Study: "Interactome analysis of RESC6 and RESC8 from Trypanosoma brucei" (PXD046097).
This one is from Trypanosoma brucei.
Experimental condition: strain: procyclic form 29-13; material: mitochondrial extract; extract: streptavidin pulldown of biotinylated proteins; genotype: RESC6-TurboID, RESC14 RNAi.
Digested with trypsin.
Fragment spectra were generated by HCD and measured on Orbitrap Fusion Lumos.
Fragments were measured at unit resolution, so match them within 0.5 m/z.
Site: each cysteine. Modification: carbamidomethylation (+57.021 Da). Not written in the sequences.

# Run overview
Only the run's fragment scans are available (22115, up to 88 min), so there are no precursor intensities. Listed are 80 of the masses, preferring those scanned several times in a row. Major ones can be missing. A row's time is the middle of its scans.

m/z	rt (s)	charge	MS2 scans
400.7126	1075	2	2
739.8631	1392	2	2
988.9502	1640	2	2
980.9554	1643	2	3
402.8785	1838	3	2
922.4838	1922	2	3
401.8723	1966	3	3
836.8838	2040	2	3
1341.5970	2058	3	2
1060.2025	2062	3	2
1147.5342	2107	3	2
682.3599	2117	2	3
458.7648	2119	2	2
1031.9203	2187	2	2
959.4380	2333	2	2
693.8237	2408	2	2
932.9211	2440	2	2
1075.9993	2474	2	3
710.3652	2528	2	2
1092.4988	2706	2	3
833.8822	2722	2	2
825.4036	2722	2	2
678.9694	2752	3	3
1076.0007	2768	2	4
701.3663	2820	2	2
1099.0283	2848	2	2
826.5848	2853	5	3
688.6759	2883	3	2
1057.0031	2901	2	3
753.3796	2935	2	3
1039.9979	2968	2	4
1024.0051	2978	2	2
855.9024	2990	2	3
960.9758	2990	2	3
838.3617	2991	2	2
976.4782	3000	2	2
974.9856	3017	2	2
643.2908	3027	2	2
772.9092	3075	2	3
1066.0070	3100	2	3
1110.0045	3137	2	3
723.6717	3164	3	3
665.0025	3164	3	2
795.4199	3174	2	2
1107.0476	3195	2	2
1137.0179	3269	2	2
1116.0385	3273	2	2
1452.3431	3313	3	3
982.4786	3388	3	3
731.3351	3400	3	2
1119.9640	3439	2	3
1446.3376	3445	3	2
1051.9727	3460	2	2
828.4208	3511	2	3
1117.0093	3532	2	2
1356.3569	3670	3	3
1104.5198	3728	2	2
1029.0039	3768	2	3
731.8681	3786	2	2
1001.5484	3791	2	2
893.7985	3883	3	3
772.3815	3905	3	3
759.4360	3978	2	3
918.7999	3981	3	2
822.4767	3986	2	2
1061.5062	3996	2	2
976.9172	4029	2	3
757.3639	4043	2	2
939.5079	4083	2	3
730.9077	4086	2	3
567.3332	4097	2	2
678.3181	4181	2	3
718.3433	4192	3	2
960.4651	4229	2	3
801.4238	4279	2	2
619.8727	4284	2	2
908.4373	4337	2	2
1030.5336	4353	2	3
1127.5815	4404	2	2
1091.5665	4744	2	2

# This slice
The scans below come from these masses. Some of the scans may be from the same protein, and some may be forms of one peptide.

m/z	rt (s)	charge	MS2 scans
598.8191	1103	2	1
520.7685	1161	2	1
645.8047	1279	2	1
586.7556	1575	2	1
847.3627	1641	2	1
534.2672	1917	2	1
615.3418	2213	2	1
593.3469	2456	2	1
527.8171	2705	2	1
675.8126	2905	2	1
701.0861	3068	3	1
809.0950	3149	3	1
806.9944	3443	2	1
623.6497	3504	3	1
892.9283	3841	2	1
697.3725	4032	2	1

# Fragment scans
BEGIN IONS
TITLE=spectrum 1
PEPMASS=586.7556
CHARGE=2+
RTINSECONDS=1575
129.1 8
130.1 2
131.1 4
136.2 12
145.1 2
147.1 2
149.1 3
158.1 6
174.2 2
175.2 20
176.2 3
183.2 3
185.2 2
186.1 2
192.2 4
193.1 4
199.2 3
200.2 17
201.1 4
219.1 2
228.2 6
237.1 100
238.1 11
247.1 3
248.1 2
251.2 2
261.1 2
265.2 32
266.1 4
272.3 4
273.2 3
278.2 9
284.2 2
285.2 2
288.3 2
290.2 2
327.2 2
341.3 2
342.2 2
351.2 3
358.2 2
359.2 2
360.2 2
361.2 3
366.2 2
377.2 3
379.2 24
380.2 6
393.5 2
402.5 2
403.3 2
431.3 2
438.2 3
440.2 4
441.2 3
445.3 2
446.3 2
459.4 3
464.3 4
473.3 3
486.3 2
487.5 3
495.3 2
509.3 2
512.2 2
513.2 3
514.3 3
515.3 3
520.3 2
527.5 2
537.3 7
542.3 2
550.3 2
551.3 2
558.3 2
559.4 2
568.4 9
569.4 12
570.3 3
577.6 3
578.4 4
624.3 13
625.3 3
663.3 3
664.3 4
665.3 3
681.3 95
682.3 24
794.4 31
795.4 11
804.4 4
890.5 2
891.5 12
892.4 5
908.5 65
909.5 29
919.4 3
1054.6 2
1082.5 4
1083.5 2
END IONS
Potential peptides:
1. TYNIGSCSDR, very strong, 99%
Protein: Uncharacterized protein (Tb09.160.1790, Q38FL2)
Fragment annotation:
175.2 y1
290.2 y2
377.2 y3
537.3 y4
624.3 y5
681.3 y6
794.4 y7
908.5 y8
265.2 b2
379.2 b3
158.1 y1-NH3
359.2 y3-H2O
360.2 y3-NH3
520.3 y4-NH3
663.3 y6-H2O
664.3 y6-NH3
890.5 y8-H2O
891.5 y8-NH3
247.1 b2-H2O
361.2 b3-H2O
237.1 a2
351.2 a3
464.3 a4
136.2 Imm-Y
380.2 b3 isotope
625.3 y5 isotope
682.3 y6 isotope
795.4 y7 isotope
892.4 y8-NH3 isotope
909.5 y8 isotope

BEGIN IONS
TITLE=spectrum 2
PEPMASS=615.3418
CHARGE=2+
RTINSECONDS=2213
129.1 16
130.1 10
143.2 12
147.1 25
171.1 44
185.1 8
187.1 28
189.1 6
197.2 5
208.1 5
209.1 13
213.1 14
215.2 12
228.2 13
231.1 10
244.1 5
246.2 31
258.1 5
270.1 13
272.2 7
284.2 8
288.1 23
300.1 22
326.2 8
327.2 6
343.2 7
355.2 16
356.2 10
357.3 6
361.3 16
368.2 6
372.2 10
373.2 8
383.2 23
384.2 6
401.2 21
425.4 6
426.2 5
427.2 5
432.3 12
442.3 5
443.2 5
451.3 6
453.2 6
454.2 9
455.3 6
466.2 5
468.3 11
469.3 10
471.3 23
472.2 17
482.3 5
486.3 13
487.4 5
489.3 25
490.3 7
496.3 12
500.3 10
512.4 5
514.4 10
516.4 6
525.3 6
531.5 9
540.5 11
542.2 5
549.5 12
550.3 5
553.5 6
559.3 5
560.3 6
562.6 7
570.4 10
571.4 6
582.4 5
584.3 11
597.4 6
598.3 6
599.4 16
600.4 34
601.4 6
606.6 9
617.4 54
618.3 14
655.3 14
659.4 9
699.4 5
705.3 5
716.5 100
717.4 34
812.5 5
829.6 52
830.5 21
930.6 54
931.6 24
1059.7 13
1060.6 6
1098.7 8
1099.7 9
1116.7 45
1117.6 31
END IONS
Potential peptides:
1. LGETLVQQDVK, very strong, 99%
Protein: Uncharacterized protein (Tb09.160.1790, Q38FL2)
Fragment annotation:
147.1 y1
246.2 y2
361.3 y3
489.3 y4
617.4 y5
716.5 y6
829.6 y7
930.6 y8
1059.7 y9
1116.7 y10
171.1 b2
300.1 b3
401.2 b4
514.4 b5
129.1 y1-H2O
228.2 y2-H2O
343.2 y3-H2O
471.3 y4-H2O
599.4 y5-H2O
699.4 y6-NH3
812.5 y7-NH3
383.2 b4-H2O
496.3 b5-H2O
143.2 a2
272.2 a3
606.6 precursor-H2O²⁺
490.3 y4 isotope
618.3 y5 isotope
717.4 y6 isotope
830.5 y7 isotope
931.6 y8 isotope
1060.6 y9 isotope
1117.6 y10 isotope

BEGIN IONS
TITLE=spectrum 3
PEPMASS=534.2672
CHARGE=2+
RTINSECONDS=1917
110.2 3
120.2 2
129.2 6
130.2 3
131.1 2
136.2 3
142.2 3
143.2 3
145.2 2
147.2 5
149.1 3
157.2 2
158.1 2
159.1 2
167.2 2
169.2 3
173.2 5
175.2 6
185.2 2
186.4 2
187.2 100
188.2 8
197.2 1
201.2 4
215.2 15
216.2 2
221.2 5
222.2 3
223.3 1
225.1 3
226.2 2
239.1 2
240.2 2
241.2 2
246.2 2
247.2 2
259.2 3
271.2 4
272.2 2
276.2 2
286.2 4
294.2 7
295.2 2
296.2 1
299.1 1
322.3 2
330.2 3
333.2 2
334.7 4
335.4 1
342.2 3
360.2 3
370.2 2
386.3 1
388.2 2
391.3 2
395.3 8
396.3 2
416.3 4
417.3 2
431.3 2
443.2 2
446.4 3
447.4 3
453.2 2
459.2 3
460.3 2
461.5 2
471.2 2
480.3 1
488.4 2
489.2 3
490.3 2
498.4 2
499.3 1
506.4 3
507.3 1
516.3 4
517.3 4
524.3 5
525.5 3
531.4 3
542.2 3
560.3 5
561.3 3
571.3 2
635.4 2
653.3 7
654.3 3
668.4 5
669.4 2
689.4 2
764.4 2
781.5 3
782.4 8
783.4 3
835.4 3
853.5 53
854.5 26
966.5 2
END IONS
Potential peptides:
1. TIAEEETFK, very strong, 99%
Protein: LysM domain-containing protein (Tb05.45E22.300, Q57Z45)
Fragment annotation:
147.2 y1
294.2 y2
395.3 y3
524.3 y4
653.3 y5
782.4 y6
853.5 y7
215.2 b2
286.2 b3
129.2 y1-H2O
506.4 y4-H2O
835.4 y7-H2O
187.2 a2
120.2 Imm-F
396.3 y3 isotope
654.3 y5 isotope
783.4 y6 isotope
854.5 y7 isotope

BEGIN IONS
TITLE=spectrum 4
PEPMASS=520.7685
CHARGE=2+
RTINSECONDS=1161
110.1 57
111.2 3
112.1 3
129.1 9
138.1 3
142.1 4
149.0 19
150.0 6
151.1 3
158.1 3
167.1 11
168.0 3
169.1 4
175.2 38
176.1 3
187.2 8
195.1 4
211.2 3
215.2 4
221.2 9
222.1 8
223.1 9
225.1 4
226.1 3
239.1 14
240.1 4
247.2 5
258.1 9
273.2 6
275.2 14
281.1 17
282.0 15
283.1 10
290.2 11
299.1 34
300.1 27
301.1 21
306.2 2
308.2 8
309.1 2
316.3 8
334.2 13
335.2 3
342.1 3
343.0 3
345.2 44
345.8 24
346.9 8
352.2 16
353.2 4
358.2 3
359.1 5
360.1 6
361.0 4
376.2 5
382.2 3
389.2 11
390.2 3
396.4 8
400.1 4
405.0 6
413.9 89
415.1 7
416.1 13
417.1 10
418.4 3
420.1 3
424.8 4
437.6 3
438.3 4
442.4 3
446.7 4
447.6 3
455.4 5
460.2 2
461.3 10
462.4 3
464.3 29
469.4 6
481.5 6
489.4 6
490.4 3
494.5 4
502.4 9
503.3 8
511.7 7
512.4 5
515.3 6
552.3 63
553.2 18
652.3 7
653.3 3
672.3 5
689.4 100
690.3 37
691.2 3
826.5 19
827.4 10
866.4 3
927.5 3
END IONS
Potential peptides:
1. LTHHYVDR, very strong, 99%
Protein: Uncharacterized protein (Tb09.160.1790, Q38FL2)
Fragment annotation:
175.2 y1
290.2 y2
389.2 y3
552.3 y4
689.4 y5
345.2 y5²⁺
826.5 y6
413.9 y6²⁺
927.5 y7
464.3 y7²⁺
215.2 b2
352.2 b3
489.4 b4
652.3 b5
866.4 b7
273.2 y2-NH3
672.3 y5-NH3
334.2 b3-H2O
187.2 a2
461.3 a4
110.1 Imm-H
353.2 b3 isotope
390.2 y3 isotope
553.2 y4 isotope
653.3 b5 isotope
690.3 y5 isotope
827.4 y6 isotope

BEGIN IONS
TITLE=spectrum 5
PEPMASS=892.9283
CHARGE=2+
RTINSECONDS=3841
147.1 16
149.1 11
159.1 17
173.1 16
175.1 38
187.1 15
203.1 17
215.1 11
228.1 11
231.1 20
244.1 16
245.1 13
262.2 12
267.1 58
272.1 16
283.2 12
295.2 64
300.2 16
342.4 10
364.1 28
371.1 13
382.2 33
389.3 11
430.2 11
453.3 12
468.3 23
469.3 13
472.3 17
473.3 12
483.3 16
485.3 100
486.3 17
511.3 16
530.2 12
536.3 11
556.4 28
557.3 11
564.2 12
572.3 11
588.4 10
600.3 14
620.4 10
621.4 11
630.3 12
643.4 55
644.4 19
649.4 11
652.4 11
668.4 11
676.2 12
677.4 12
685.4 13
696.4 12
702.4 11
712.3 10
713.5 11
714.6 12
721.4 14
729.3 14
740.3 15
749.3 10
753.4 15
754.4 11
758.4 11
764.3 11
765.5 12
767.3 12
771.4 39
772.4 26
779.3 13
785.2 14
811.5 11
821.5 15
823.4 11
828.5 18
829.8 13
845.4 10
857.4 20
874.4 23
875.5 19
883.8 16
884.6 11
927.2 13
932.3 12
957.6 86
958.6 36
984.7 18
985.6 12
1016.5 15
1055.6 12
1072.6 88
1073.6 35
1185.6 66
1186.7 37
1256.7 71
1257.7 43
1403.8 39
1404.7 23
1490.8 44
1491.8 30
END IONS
Potential peptides:
1. M(ox)FSFALDWQSAPVNR, very strong, 99%
Protein: LysM domain-containing protein (Tb05.45E22.300, Q57Z45)
Fragment annotation:
175.1 y1
485.3 y4
556.4 y5
643.4 y6
771.4 y7
957.6 y8
1072.6 y9
1185.6 y10
1256.7 y11
1403.8 y12
702.4 y12²⁺
1490.8 y13
295.2 b2
382.2 b3
600.3 b5
713.5 b6
828.5 b7
468.3 y4-NH3
364.1 b3-H2O
511.3 b4-H2O
267.1 a2
572.3 a5
685.4 a6
883.8 precursor-H2O²⁺
159.1 Imm-W
486.3 y4 isotope
557.3 y5 isotope
644.4 y6 isotope
958.6 y8 isotope
1073.6 y9 isotope
1186.7 y10 isotope
1257.7 y11 isotope
1404.7 y12 isotope
1491.8 y13 isotope

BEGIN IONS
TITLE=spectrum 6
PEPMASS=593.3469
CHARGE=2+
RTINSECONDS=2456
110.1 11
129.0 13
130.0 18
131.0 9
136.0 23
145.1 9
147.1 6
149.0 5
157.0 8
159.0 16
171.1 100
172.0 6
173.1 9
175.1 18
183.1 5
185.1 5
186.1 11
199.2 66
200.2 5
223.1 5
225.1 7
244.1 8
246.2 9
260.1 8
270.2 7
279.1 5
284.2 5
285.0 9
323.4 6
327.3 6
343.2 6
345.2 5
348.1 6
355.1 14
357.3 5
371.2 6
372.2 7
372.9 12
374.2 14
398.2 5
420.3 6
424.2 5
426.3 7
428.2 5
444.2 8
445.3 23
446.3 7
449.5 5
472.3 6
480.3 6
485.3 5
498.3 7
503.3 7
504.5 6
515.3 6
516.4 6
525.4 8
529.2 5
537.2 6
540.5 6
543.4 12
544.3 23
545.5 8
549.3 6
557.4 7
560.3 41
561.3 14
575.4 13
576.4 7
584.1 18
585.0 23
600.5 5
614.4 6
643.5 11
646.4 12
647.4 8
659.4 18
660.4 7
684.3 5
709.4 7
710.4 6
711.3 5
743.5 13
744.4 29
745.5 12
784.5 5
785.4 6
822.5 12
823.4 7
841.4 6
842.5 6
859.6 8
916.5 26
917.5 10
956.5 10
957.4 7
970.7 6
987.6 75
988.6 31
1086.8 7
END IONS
Potential peptides:
1. VVAGDTVVANLK, very strong, 99%
Protein: Uncharacterized protein (Tb09.160.1790, Q38FL2)
Fragment annotation:
147.1 y1
260.1 y2
374.2 y3
445.3 y4
544.3 y5
643.5 y6
744.4 y7
372.9 y7²⁺
859.6 y8
916.5 y9
987.6 y10
199.2 b2
270.2 b3
327.3 b4
543.4 b6
129.0 y1-H2O
130.0 y1-NH3
357.3 y3-NH3
841.4 y8-H2O
842.5 y8-NH3
424.2 b5-H2O
171.1 a2
784.5 a9
446.3 y4 isotope
545.5 y5 isotope
745.5 y7 isotope
917.5 y9 isotope
988.6 y10 isotope

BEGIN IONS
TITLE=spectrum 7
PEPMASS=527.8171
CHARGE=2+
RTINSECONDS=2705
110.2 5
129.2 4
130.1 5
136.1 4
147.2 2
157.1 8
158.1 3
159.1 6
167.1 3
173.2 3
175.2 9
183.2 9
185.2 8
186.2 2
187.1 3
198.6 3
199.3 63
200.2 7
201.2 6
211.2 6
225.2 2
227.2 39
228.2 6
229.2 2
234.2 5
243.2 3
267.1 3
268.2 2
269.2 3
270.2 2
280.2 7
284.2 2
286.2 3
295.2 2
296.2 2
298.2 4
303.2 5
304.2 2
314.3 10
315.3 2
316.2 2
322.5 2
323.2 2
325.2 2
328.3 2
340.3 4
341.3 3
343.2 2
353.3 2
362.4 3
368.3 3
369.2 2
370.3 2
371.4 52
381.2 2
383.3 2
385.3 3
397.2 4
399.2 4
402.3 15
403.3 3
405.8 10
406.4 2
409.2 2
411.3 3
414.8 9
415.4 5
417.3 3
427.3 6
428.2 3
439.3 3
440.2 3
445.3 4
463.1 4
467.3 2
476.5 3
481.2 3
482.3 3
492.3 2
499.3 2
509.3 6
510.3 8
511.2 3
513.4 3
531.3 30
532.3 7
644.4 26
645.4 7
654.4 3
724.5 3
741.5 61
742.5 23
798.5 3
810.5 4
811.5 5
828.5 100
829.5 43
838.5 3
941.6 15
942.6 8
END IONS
Potential peptides:
1. ILSPLEVQR, very strong, 99%
Protein: LysM domain-containing protein (Tb05.45E22.300, Q57Z45)
Fragment annotation:
175.2 y1
303.2 y2
402.3 y3
531.3 y4
644.4 y5
741.5 y6
371.4 y6²⁺
828.5 y7
414.8 y7²⁺
941.6 y8
227.2 b2
314.3 b3
411.3 b4
385.3 y3-NH3
513.4 y4-H2O
810.5 y7-H2O
811.5 y7-NH3
405.8 y7-H2O²⁺
296.2 b3-H2O
199.3 a2
403.3 y3 isotope
532.3 y4 isotope
645.4 y5 isotope
742.5 y6 isotope
829.5 y7 isotope
942.6 y8 isotope

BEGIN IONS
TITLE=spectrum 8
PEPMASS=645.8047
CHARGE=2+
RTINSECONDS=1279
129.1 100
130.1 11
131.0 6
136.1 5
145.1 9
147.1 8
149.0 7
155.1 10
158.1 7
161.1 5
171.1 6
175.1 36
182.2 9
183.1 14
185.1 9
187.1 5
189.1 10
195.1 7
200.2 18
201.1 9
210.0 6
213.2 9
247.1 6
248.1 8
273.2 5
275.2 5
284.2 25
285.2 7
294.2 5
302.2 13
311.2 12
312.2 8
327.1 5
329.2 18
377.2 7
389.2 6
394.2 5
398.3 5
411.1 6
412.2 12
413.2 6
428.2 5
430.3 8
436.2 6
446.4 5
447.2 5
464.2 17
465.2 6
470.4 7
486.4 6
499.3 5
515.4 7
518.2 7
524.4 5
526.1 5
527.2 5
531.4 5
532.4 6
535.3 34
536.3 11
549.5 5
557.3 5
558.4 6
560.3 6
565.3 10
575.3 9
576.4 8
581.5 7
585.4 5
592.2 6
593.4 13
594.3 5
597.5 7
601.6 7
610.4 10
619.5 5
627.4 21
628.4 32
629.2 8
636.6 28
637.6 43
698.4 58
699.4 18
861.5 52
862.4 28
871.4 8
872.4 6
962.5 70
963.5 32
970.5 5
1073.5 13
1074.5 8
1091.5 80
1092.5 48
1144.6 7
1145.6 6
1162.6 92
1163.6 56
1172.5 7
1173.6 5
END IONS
Potential peptides:
1. KAETYYASSDR, very strong, 99%
Protein: Manganese/iron superoxide dismutase C-terminal domain-containing protein (Tb04.26G5.610, Q585I1)
Fragment annotation:
175.1 y1
377.2 y3
464.2 y4
535.3 y5
698.4 y6
861.5 y7
962.5 y8
1091.5 y9
1162.6 y10
200.2 b2
329.2 b3
430.3 b4
593.4 b5
273.2 y2-NH3
1073.5 y9-H2O
1144.6 y10-H2O
182.2 b2-H2O
183.1 b2-NH3
311.2 b3-H2O
412.2 b4-H2O
575.3 b5-H2O
565.3 a5
136.1 Imm-Y
465.2 y4 isotope
536.3 y5 isotope
594.3 b5 isotope
699.4 y6 isotope
862.4 y7 isotope
963.5 y8 isotope
1092.5 y9 isotope
1163.6 y10 isotope

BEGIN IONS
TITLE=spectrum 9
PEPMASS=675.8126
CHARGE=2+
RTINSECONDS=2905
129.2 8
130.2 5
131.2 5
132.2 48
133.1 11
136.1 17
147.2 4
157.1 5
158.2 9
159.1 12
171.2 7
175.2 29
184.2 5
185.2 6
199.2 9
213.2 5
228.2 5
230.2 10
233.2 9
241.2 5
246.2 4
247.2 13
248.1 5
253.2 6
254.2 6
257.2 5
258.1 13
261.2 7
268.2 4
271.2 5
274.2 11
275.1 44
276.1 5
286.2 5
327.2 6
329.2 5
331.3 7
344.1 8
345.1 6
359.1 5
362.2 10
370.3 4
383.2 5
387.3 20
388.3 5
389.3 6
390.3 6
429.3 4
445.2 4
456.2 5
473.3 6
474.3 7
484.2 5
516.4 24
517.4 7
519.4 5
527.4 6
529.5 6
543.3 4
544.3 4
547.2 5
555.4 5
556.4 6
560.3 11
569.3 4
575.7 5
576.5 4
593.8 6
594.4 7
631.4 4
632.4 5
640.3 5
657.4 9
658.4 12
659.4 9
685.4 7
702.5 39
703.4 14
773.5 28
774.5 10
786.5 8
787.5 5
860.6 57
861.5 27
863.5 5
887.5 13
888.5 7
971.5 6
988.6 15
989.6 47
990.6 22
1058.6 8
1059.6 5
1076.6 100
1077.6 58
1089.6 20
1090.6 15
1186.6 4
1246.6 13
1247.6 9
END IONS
Potential peptides:
1. NCSESAWELVR, very strong, 99%
Protein: Uncharacterized protein (Tb09.160.1790, Q38FL2)
Fragment annotation:
175.2 y1
274.2 y2
387.3 y3
516.4 y4
702.5 y5
773.5 y6
860.6 y7
989.6 y8
1076.6 y9
275.1 b2
362.2 b3
158.2 y1-NH3
685.4 y5-NH3
971.5 y8-H2O
1058.6 y9-H2O
258.1 b2-NH3
344.1 b3-H2O
473.3 b4-H2O
474.3 b4-NH3
560.3 b5-H2O
631.4 b6-H2O
247.2 a2
159.1 Imm-W
388.3 y3 isotope
517.4 y4 isotope
703.4 y5 isotope
774.5 y6 isotope
861.5 y7 isotope
990.6 y8 isotope

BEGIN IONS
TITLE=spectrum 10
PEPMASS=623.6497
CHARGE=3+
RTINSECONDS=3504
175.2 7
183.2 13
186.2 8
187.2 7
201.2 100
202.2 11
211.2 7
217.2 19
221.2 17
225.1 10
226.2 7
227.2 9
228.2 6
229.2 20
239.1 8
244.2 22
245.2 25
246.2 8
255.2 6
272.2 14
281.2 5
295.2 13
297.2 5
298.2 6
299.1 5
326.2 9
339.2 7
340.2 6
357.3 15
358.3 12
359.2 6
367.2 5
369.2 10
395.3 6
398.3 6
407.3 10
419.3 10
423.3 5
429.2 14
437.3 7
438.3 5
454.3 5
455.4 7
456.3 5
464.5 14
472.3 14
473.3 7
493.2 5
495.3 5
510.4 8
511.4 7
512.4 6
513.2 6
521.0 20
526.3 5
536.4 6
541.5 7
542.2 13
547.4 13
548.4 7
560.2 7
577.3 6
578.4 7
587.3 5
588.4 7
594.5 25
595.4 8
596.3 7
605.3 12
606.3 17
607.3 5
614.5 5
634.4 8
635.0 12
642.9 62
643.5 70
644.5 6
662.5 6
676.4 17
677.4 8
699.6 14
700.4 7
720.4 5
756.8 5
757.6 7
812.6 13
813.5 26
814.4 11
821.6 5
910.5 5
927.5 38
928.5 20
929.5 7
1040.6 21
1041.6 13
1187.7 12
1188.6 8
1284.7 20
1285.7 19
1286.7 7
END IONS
Potential peptides:
1. DLQDLPFINHEQFPR, very strong, 99%
Protein: LysM domain-containing protein (Tb05.45E22.300, Q57Z45)
Fragment annotation:
175.2 y1
272.2 y2
419.3 y3
547.4 y4
676.4 y5
813.5 y6
407.3 y6²⁺
927.5 y7
464.5 y7²⁺
1040.6 y8
521.0 y8²⁺
1187.7 y9
594.5 y9²⁺
1284.7 y10
642.9 y10²⁺
429.2 y10³⁺
699.6 y11²⁺
229.2 b2
357.3 b3
472.3 b4
910.5 y7-NH3
211.2 b2-H2O
454.3 b4-H2O
201.2 a2
677.4 y5 isotope
814.4 y6 isotope
928.5 y7 isotope
1041.6 y8 isotope
1188.6 y9 isotope
1285.7 y10 isotope

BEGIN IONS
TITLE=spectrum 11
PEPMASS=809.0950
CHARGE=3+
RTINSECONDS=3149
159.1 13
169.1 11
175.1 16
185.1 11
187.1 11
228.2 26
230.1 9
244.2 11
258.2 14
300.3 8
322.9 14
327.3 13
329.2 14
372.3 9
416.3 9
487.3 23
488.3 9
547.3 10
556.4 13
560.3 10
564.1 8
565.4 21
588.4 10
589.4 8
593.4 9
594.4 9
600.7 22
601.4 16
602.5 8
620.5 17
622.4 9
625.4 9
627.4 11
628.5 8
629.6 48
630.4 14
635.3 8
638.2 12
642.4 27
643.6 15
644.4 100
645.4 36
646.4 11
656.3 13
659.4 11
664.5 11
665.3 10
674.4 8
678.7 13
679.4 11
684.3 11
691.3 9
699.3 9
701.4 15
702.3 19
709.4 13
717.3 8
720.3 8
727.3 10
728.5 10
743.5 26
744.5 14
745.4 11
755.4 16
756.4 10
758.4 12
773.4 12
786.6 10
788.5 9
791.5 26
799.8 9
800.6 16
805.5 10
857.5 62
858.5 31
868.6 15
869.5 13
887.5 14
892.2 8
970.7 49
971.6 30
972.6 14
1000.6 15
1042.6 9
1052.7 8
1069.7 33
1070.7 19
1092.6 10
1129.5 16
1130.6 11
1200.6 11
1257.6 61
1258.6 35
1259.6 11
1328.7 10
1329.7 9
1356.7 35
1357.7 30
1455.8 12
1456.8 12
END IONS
Potential peptides:
1. DANAERETIEAGVVINVPVTATR, very strong, 98%
Protein: LysM domain-containing protein (Tb05.45E22.300, Q57Z45)
Fragment annotation:
175.1 y1
547.3 y5
644.4 y6
322.9 y6²⁺
743.5 y7
857.5 y8
970.7 y9
1069.7 y10
187.1 b2
887.5 b8
1000.6 b9
1129.5 b10
565.4 b10²⁺
1200.6 b11
1257.6 b12
629.6 b12²⁺
1356.7 b13
1455.8 b14
728.5 b14²⁺
258.2 y2-H2O
627.4 y6-NH3
1052.7 y10-NH3
169.1 b2-H2O
620.5 b12-H2O²⁺
159.1 a2
758.4 a7
329.2 y3-H2O or b6²⁺
372.3 b4 or y7²⁺
645.4 y6 isotope
744.5 y7 isotope
858.5 y8 isotope
971.6 y9 isotope
1070.7 y10 isotope
1130.6 b10 isotope
1258.6 b12 isotope
1357.7 b13 isotope
1456.8 b14 isotope

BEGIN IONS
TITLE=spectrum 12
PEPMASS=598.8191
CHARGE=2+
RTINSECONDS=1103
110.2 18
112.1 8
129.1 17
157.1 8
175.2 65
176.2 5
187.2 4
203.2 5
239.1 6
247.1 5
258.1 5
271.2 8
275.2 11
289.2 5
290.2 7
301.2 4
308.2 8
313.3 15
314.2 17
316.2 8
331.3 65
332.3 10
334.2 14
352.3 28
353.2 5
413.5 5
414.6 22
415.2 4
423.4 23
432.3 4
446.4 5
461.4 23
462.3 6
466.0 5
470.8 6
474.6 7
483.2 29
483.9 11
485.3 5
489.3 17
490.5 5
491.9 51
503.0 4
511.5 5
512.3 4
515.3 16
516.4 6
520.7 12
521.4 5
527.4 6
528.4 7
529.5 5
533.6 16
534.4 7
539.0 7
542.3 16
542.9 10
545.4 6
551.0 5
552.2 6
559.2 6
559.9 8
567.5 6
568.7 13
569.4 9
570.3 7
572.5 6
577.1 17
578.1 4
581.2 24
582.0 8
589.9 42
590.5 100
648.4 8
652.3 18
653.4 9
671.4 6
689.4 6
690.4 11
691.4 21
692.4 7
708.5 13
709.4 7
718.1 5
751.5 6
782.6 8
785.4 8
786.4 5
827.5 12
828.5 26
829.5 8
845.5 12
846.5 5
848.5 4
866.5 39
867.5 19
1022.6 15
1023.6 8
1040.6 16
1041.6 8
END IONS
Against scan 4, the neutral mass is about 156.10 Da heavier. Recurring here: that scan's b3, b4, b5, b7 and y1. Moved by the same mass, divided by the ion's charge: that scan's y3 to 545.4 (y4 here), y4 to 708.5 (y5 here), y5 to 845.5 (y6 here), y5²⁺ to 423.4 (y6²⁺ here), y6²⁺ to 491.9 (y7²⁺ here).
Potential peptides:
1. LTHHYVDRR, very strong, 99%
Protein: Uncharacterized protein (Tb09.160.1790, Q38FL2)
Fragment annotation:
175.2 y1
331.3 y2
545.4 y4
708.5 y5
845.5 y6
423.4 y6²⁺
491.9 y7²⁺
542.3 y8²⁺
352.3 b3
489.3 b4
652.3 b5
751.5 b6
866.5 b7
1022.6 b8
157.1 y1-H2O
313.3 y2-H2O
314.2 y2-NH3
527.4 y4-H2O
528.4 y4-NH3
690.4 y5-H2O
691.4 y5-NH3
334.2 b3-H2O
848.5 b7-H2O
187.2 a2
589.9 precursor-H2O²⁺
110.2 Imm-H
353.2 b3 isotope
490.5 b4 isotope
653.4 b5 isotope
692.4 y5-NH3 isotope
709.4 y5 isotope
846.5 y6 isotope
867.5 b7 isotope
1023.6 b8 isotope

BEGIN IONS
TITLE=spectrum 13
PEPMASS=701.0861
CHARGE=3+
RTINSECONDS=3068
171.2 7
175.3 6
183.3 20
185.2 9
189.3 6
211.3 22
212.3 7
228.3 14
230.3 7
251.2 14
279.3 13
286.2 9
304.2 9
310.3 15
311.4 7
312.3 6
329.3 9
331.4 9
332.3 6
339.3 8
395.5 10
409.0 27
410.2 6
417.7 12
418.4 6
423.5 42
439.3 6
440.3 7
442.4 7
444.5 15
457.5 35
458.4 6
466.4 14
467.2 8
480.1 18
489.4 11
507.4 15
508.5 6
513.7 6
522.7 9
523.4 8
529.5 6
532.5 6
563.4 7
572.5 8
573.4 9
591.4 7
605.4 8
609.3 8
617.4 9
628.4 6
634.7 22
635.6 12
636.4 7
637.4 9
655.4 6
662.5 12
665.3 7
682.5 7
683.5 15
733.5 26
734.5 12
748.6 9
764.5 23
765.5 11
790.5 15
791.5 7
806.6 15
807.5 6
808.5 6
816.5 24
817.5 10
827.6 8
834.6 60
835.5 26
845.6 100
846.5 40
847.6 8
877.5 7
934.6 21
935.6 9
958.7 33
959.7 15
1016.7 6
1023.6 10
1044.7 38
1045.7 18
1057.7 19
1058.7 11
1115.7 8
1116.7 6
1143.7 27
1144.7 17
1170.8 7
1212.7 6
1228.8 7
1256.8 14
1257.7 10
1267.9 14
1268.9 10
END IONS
Potential peptides:
1. RLTSFGATPLVLPLKTTSAK, very strong, 99%
Protein: LysM domain-containing protein (Tb05.45E22.300, Q57Z45)
Fragment annotation:
507.4 y5
748.6 y7
845.6 y8
958.7 y9
480.1 y9²⁺
1057.7 y10
529.5 y10²⁺
1170.8 y11
1267.9 y12
634.7 y12²⁺
605.4 b5
662.5 b6
733.5 b7
834.6 b8
466.4 b9²⁺
1044.7 b10
1143.7 b11
572.5 b11²⁺
1256.8 b12
489.4 y5-H2O
617.4 y6-H2O
827.6 y8-H2O
440.3 b4-H2O
816.5 b8-H2O
563.4 b11-H2O²⁺
806.6 a8
423.5 y12³⁺ or y8²⁺
508.5 y5 isotope
734.5 b7 isotope
835.5 b8 isotope
846.5 y8 isotope
959.7 y9 isotope
1045.7 b10 isotope
1058.7 y10 isotope
1144.7 b11 isotope
1257.7 b12 isotope
1268.9 y12 isotope

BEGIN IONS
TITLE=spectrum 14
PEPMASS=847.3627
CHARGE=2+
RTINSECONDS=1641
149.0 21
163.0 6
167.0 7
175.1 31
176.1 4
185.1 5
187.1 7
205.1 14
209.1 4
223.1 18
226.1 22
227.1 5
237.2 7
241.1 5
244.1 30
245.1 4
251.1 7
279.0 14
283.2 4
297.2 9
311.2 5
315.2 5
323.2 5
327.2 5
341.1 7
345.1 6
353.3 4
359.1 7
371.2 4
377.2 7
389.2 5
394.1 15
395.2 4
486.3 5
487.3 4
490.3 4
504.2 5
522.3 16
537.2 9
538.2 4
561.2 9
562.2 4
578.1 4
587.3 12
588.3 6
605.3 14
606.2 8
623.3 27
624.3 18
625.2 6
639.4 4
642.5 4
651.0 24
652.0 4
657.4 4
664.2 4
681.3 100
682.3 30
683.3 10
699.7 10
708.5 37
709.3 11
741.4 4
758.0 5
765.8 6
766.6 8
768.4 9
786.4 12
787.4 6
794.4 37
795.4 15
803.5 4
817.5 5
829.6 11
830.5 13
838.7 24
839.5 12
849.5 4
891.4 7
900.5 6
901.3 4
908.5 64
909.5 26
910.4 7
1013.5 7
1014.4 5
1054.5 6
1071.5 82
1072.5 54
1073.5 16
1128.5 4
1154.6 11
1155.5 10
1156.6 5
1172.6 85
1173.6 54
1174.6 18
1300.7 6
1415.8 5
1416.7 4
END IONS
Compared with scan 1, this peptide measures about 521.21 Da heavier. Recurring here: that scan's y1, y4, y5, y6, y7 and y8. Moved by the same mass: that scan's b2 to 786.4 (b6 here), b3 to 900.5 (b7 here).
Potential peptides:
1. YDDKTYNIGSCSDR, very strong, 99%
Protein: Uncharacterized protein (Tb09.160.1790, Q38FL2)
Fragment annotation:
175.1 y1
537.2 y4
624.3 y5
681.3 y6
794.4 y7
908.5 y8
1071.5 y9
1172.6 y10
651.0 y11²⁺
1415.8 y12
708.5 y12²⁺
279.0 b2
394.1 b3
522.3 b4
623.3 b5
786.4 b6
900.5 b7
1013.5 b8
359.1 y3-H2O
664.2 y6-NH3
891.4 y8-NH3
1054.5 y9-NH3
1154.6 y10-H2O
504.2 b4-H2O
605.3 b5-H2O
768.4 b6-H2O
251.1 a2
838.7 precursor-H2O²⁺
395.2 b3 isotope
538.2 y4 isotope
625.2 y5 isotope
682.3 y6 isotope
787.4 b6 isotope
795.4 y7 isotope
901.3 b7 isotope
909.5 y8 isotope
1014.4 b8 isotope
1072.5 y9 isotope
1173.6 y10 isotope
1416.7 y12 isotope

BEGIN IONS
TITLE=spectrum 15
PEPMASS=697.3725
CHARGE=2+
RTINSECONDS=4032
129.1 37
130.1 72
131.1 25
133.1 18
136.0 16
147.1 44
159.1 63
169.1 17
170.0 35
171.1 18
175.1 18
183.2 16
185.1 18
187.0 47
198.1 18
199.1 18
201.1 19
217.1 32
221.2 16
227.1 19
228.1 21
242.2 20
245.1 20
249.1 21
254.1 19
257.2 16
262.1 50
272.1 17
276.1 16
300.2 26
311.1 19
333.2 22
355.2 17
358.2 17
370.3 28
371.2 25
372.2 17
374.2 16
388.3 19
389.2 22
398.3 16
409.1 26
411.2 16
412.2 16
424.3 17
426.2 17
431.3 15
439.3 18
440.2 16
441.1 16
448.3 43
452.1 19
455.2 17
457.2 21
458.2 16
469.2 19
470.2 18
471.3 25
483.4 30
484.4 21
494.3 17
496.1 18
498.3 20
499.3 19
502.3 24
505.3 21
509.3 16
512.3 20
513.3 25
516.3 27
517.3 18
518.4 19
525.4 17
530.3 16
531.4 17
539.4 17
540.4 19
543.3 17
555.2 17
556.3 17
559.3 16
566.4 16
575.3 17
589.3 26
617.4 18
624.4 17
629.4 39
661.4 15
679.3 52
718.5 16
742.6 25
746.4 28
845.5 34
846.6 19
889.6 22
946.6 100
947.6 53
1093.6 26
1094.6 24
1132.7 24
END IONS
Potential peptides:
1. M(ox)NWGFILQQLK, very strong, 99%
Protein: Manganese/iron superoxide dismutase C-terminal domain-containing protein (Tb04.26G5.610, Q585I1)
Fragment annotation:
147.1 y1
388.3 y3
516.3 y4
629.4 y5
742.6 y6
889.6 y7
946.6 y8
1132.7 y9
262.1 b2
448.3 b3
505.3 b4
129.1 y1-H2O
130.1 y1-NH3
242.2 y2-H2O
370.3 y3-H2O
245.1 b2-NH3
159.1 Imm-W
947.6 y8 isotope

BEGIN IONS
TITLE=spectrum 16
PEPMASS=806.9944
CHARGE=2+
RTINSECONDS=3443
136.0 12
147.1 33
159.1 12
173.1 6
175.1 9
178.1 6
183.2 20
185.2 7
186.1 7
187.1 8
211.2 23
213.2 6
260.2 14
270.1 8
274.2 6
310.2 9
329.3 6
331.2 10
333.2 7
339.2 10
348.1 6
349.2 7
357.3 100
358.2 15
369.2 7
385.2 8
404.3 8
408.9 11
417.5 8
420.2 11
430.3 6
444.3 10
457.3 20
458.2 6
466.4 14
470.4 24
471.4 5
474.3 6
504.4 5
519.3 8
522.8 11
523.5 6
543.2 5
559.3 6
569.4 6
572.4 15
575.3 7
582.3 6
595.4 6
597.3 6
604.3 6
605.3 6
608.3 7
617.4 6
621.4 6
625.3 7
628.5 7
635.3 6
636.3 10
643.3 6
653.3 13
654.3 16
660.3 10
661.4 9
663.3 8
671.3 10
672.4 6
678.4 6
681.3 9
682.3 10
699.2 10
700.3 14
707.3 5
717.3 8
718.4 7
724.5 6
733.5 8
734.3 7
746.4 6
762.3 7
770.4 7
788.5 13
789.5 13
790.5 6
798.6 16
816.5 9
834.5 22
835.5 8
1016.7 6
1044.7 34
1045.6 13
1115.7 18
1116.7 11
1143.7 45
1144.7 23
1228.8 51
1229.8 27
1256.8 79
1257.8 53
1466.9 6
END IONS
Compared with scan 13, the neutral mass is about 488.26 Da lighter. The peaks in common include scan 13's b5, b7, b8, b9²⁺, b10, b11, b11²⁺ and b12. Moved by the same mass: scan 13's y7 to 260.2 (y2 here), y8 to 357.3 (y3 here), y9 to 470.4 (y4 here).
Potential peptides:
1. RLTSFGATPLVLPLK, very strong, 99%
Protein: LysM domain-containing protein (Tb05.45E22.300, Q57Z45)
Fragment annotation:
147.1 y1
260.2 y2
357.3 y3
470.4 y4
270.1 b2
605.3 b5
733.5 b7
834.5 b8
466.4 b9²⁺
1044.7 b10
522.8 b10²⁺
1143.7 b11
572.4 b11²⁺
1256.8 b12
1466.9 b14
816.5 b8-H2O
430.3 a4
1016.7 a10
1115.7 a11
1228.8 a12
358.2 y3 isotope
471.4 y4 isotope
835.5 b8 isotope
1045.6 b10 isotope
1144.7 b11 isotope
1257.8 b12 isotope

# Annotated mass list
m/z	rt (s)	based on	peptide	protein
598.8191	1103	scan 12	LTHHYVDRR	Uncharacterized protein (Q38FL2)
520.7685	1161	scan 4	LTHHYVDR	Uncharacterized protein (Q38FL2)
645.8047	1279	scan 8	KAETYYASSDR	Tb04.26G5.610
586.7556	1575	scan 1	TYNIGSCSDR	Uncharacterized protein (Q38FL2)
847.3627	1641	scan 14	YDDKTYNIGSCSDR	Uncharacterized protein (Q38FL2)
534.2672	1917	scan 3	TIAEEETFK	Tb05.45E22.300
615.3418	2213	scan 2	LGETLVQQDVK	Uncharacterized protein (Q38FL2)
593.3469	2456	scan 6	VVAGDTVVANLK	Uncharacterized protein (Q38FL2)
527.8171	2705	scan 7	ILSPLEVQR	Tb05.45E22.300
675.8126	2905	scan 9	NCSESAWELVR	Uncharacterized protein (Q38FL2)
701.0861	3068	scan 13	RLTSFGATPLVLPLKTTSAK	Tb05.45E22.300
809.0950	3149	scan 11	DANAERETIEAGVVINVPVTATR	Tb05.45E22.300
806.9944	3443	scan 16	RLTSFGATPLVLPLK	Tb05.45E22.300
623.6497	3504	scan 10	DLQDLPFINHEQFPR	Tb05.45E22.300
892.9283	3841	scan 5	M(ox)FSFALDWQSAPVNR	Tb05.45E22.300
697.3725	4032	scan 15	M(ox)NWGFILQQLK	Tb04.26G5.610

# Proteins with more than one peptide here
- Scans 1, 2, 4, 6, 9, 12 and 14: 7 peptides of Uncharacterized protein (Tb09.160.1790, Q38FL2). These scans cover residues 205-216, 281-302 and 426-448 of its 566 residues.
- Scans 3, 5, 7, 10, 11, 13 and 16: 7 peptides of LysM domain-containing protein (Tb05.45E22.300, Q57Z45). These scans cover residues 176-184, 463-477, 505-547, 684-692 and 796-810 of its 817 residues.
- Scans 8 and 15: 2 peptides of Manganese/iron superoxide dismutase C-terminal domain-containing protein (Tb04.26G5.610, Q585I1). These scans cover residues 259-280 of its 439 residues.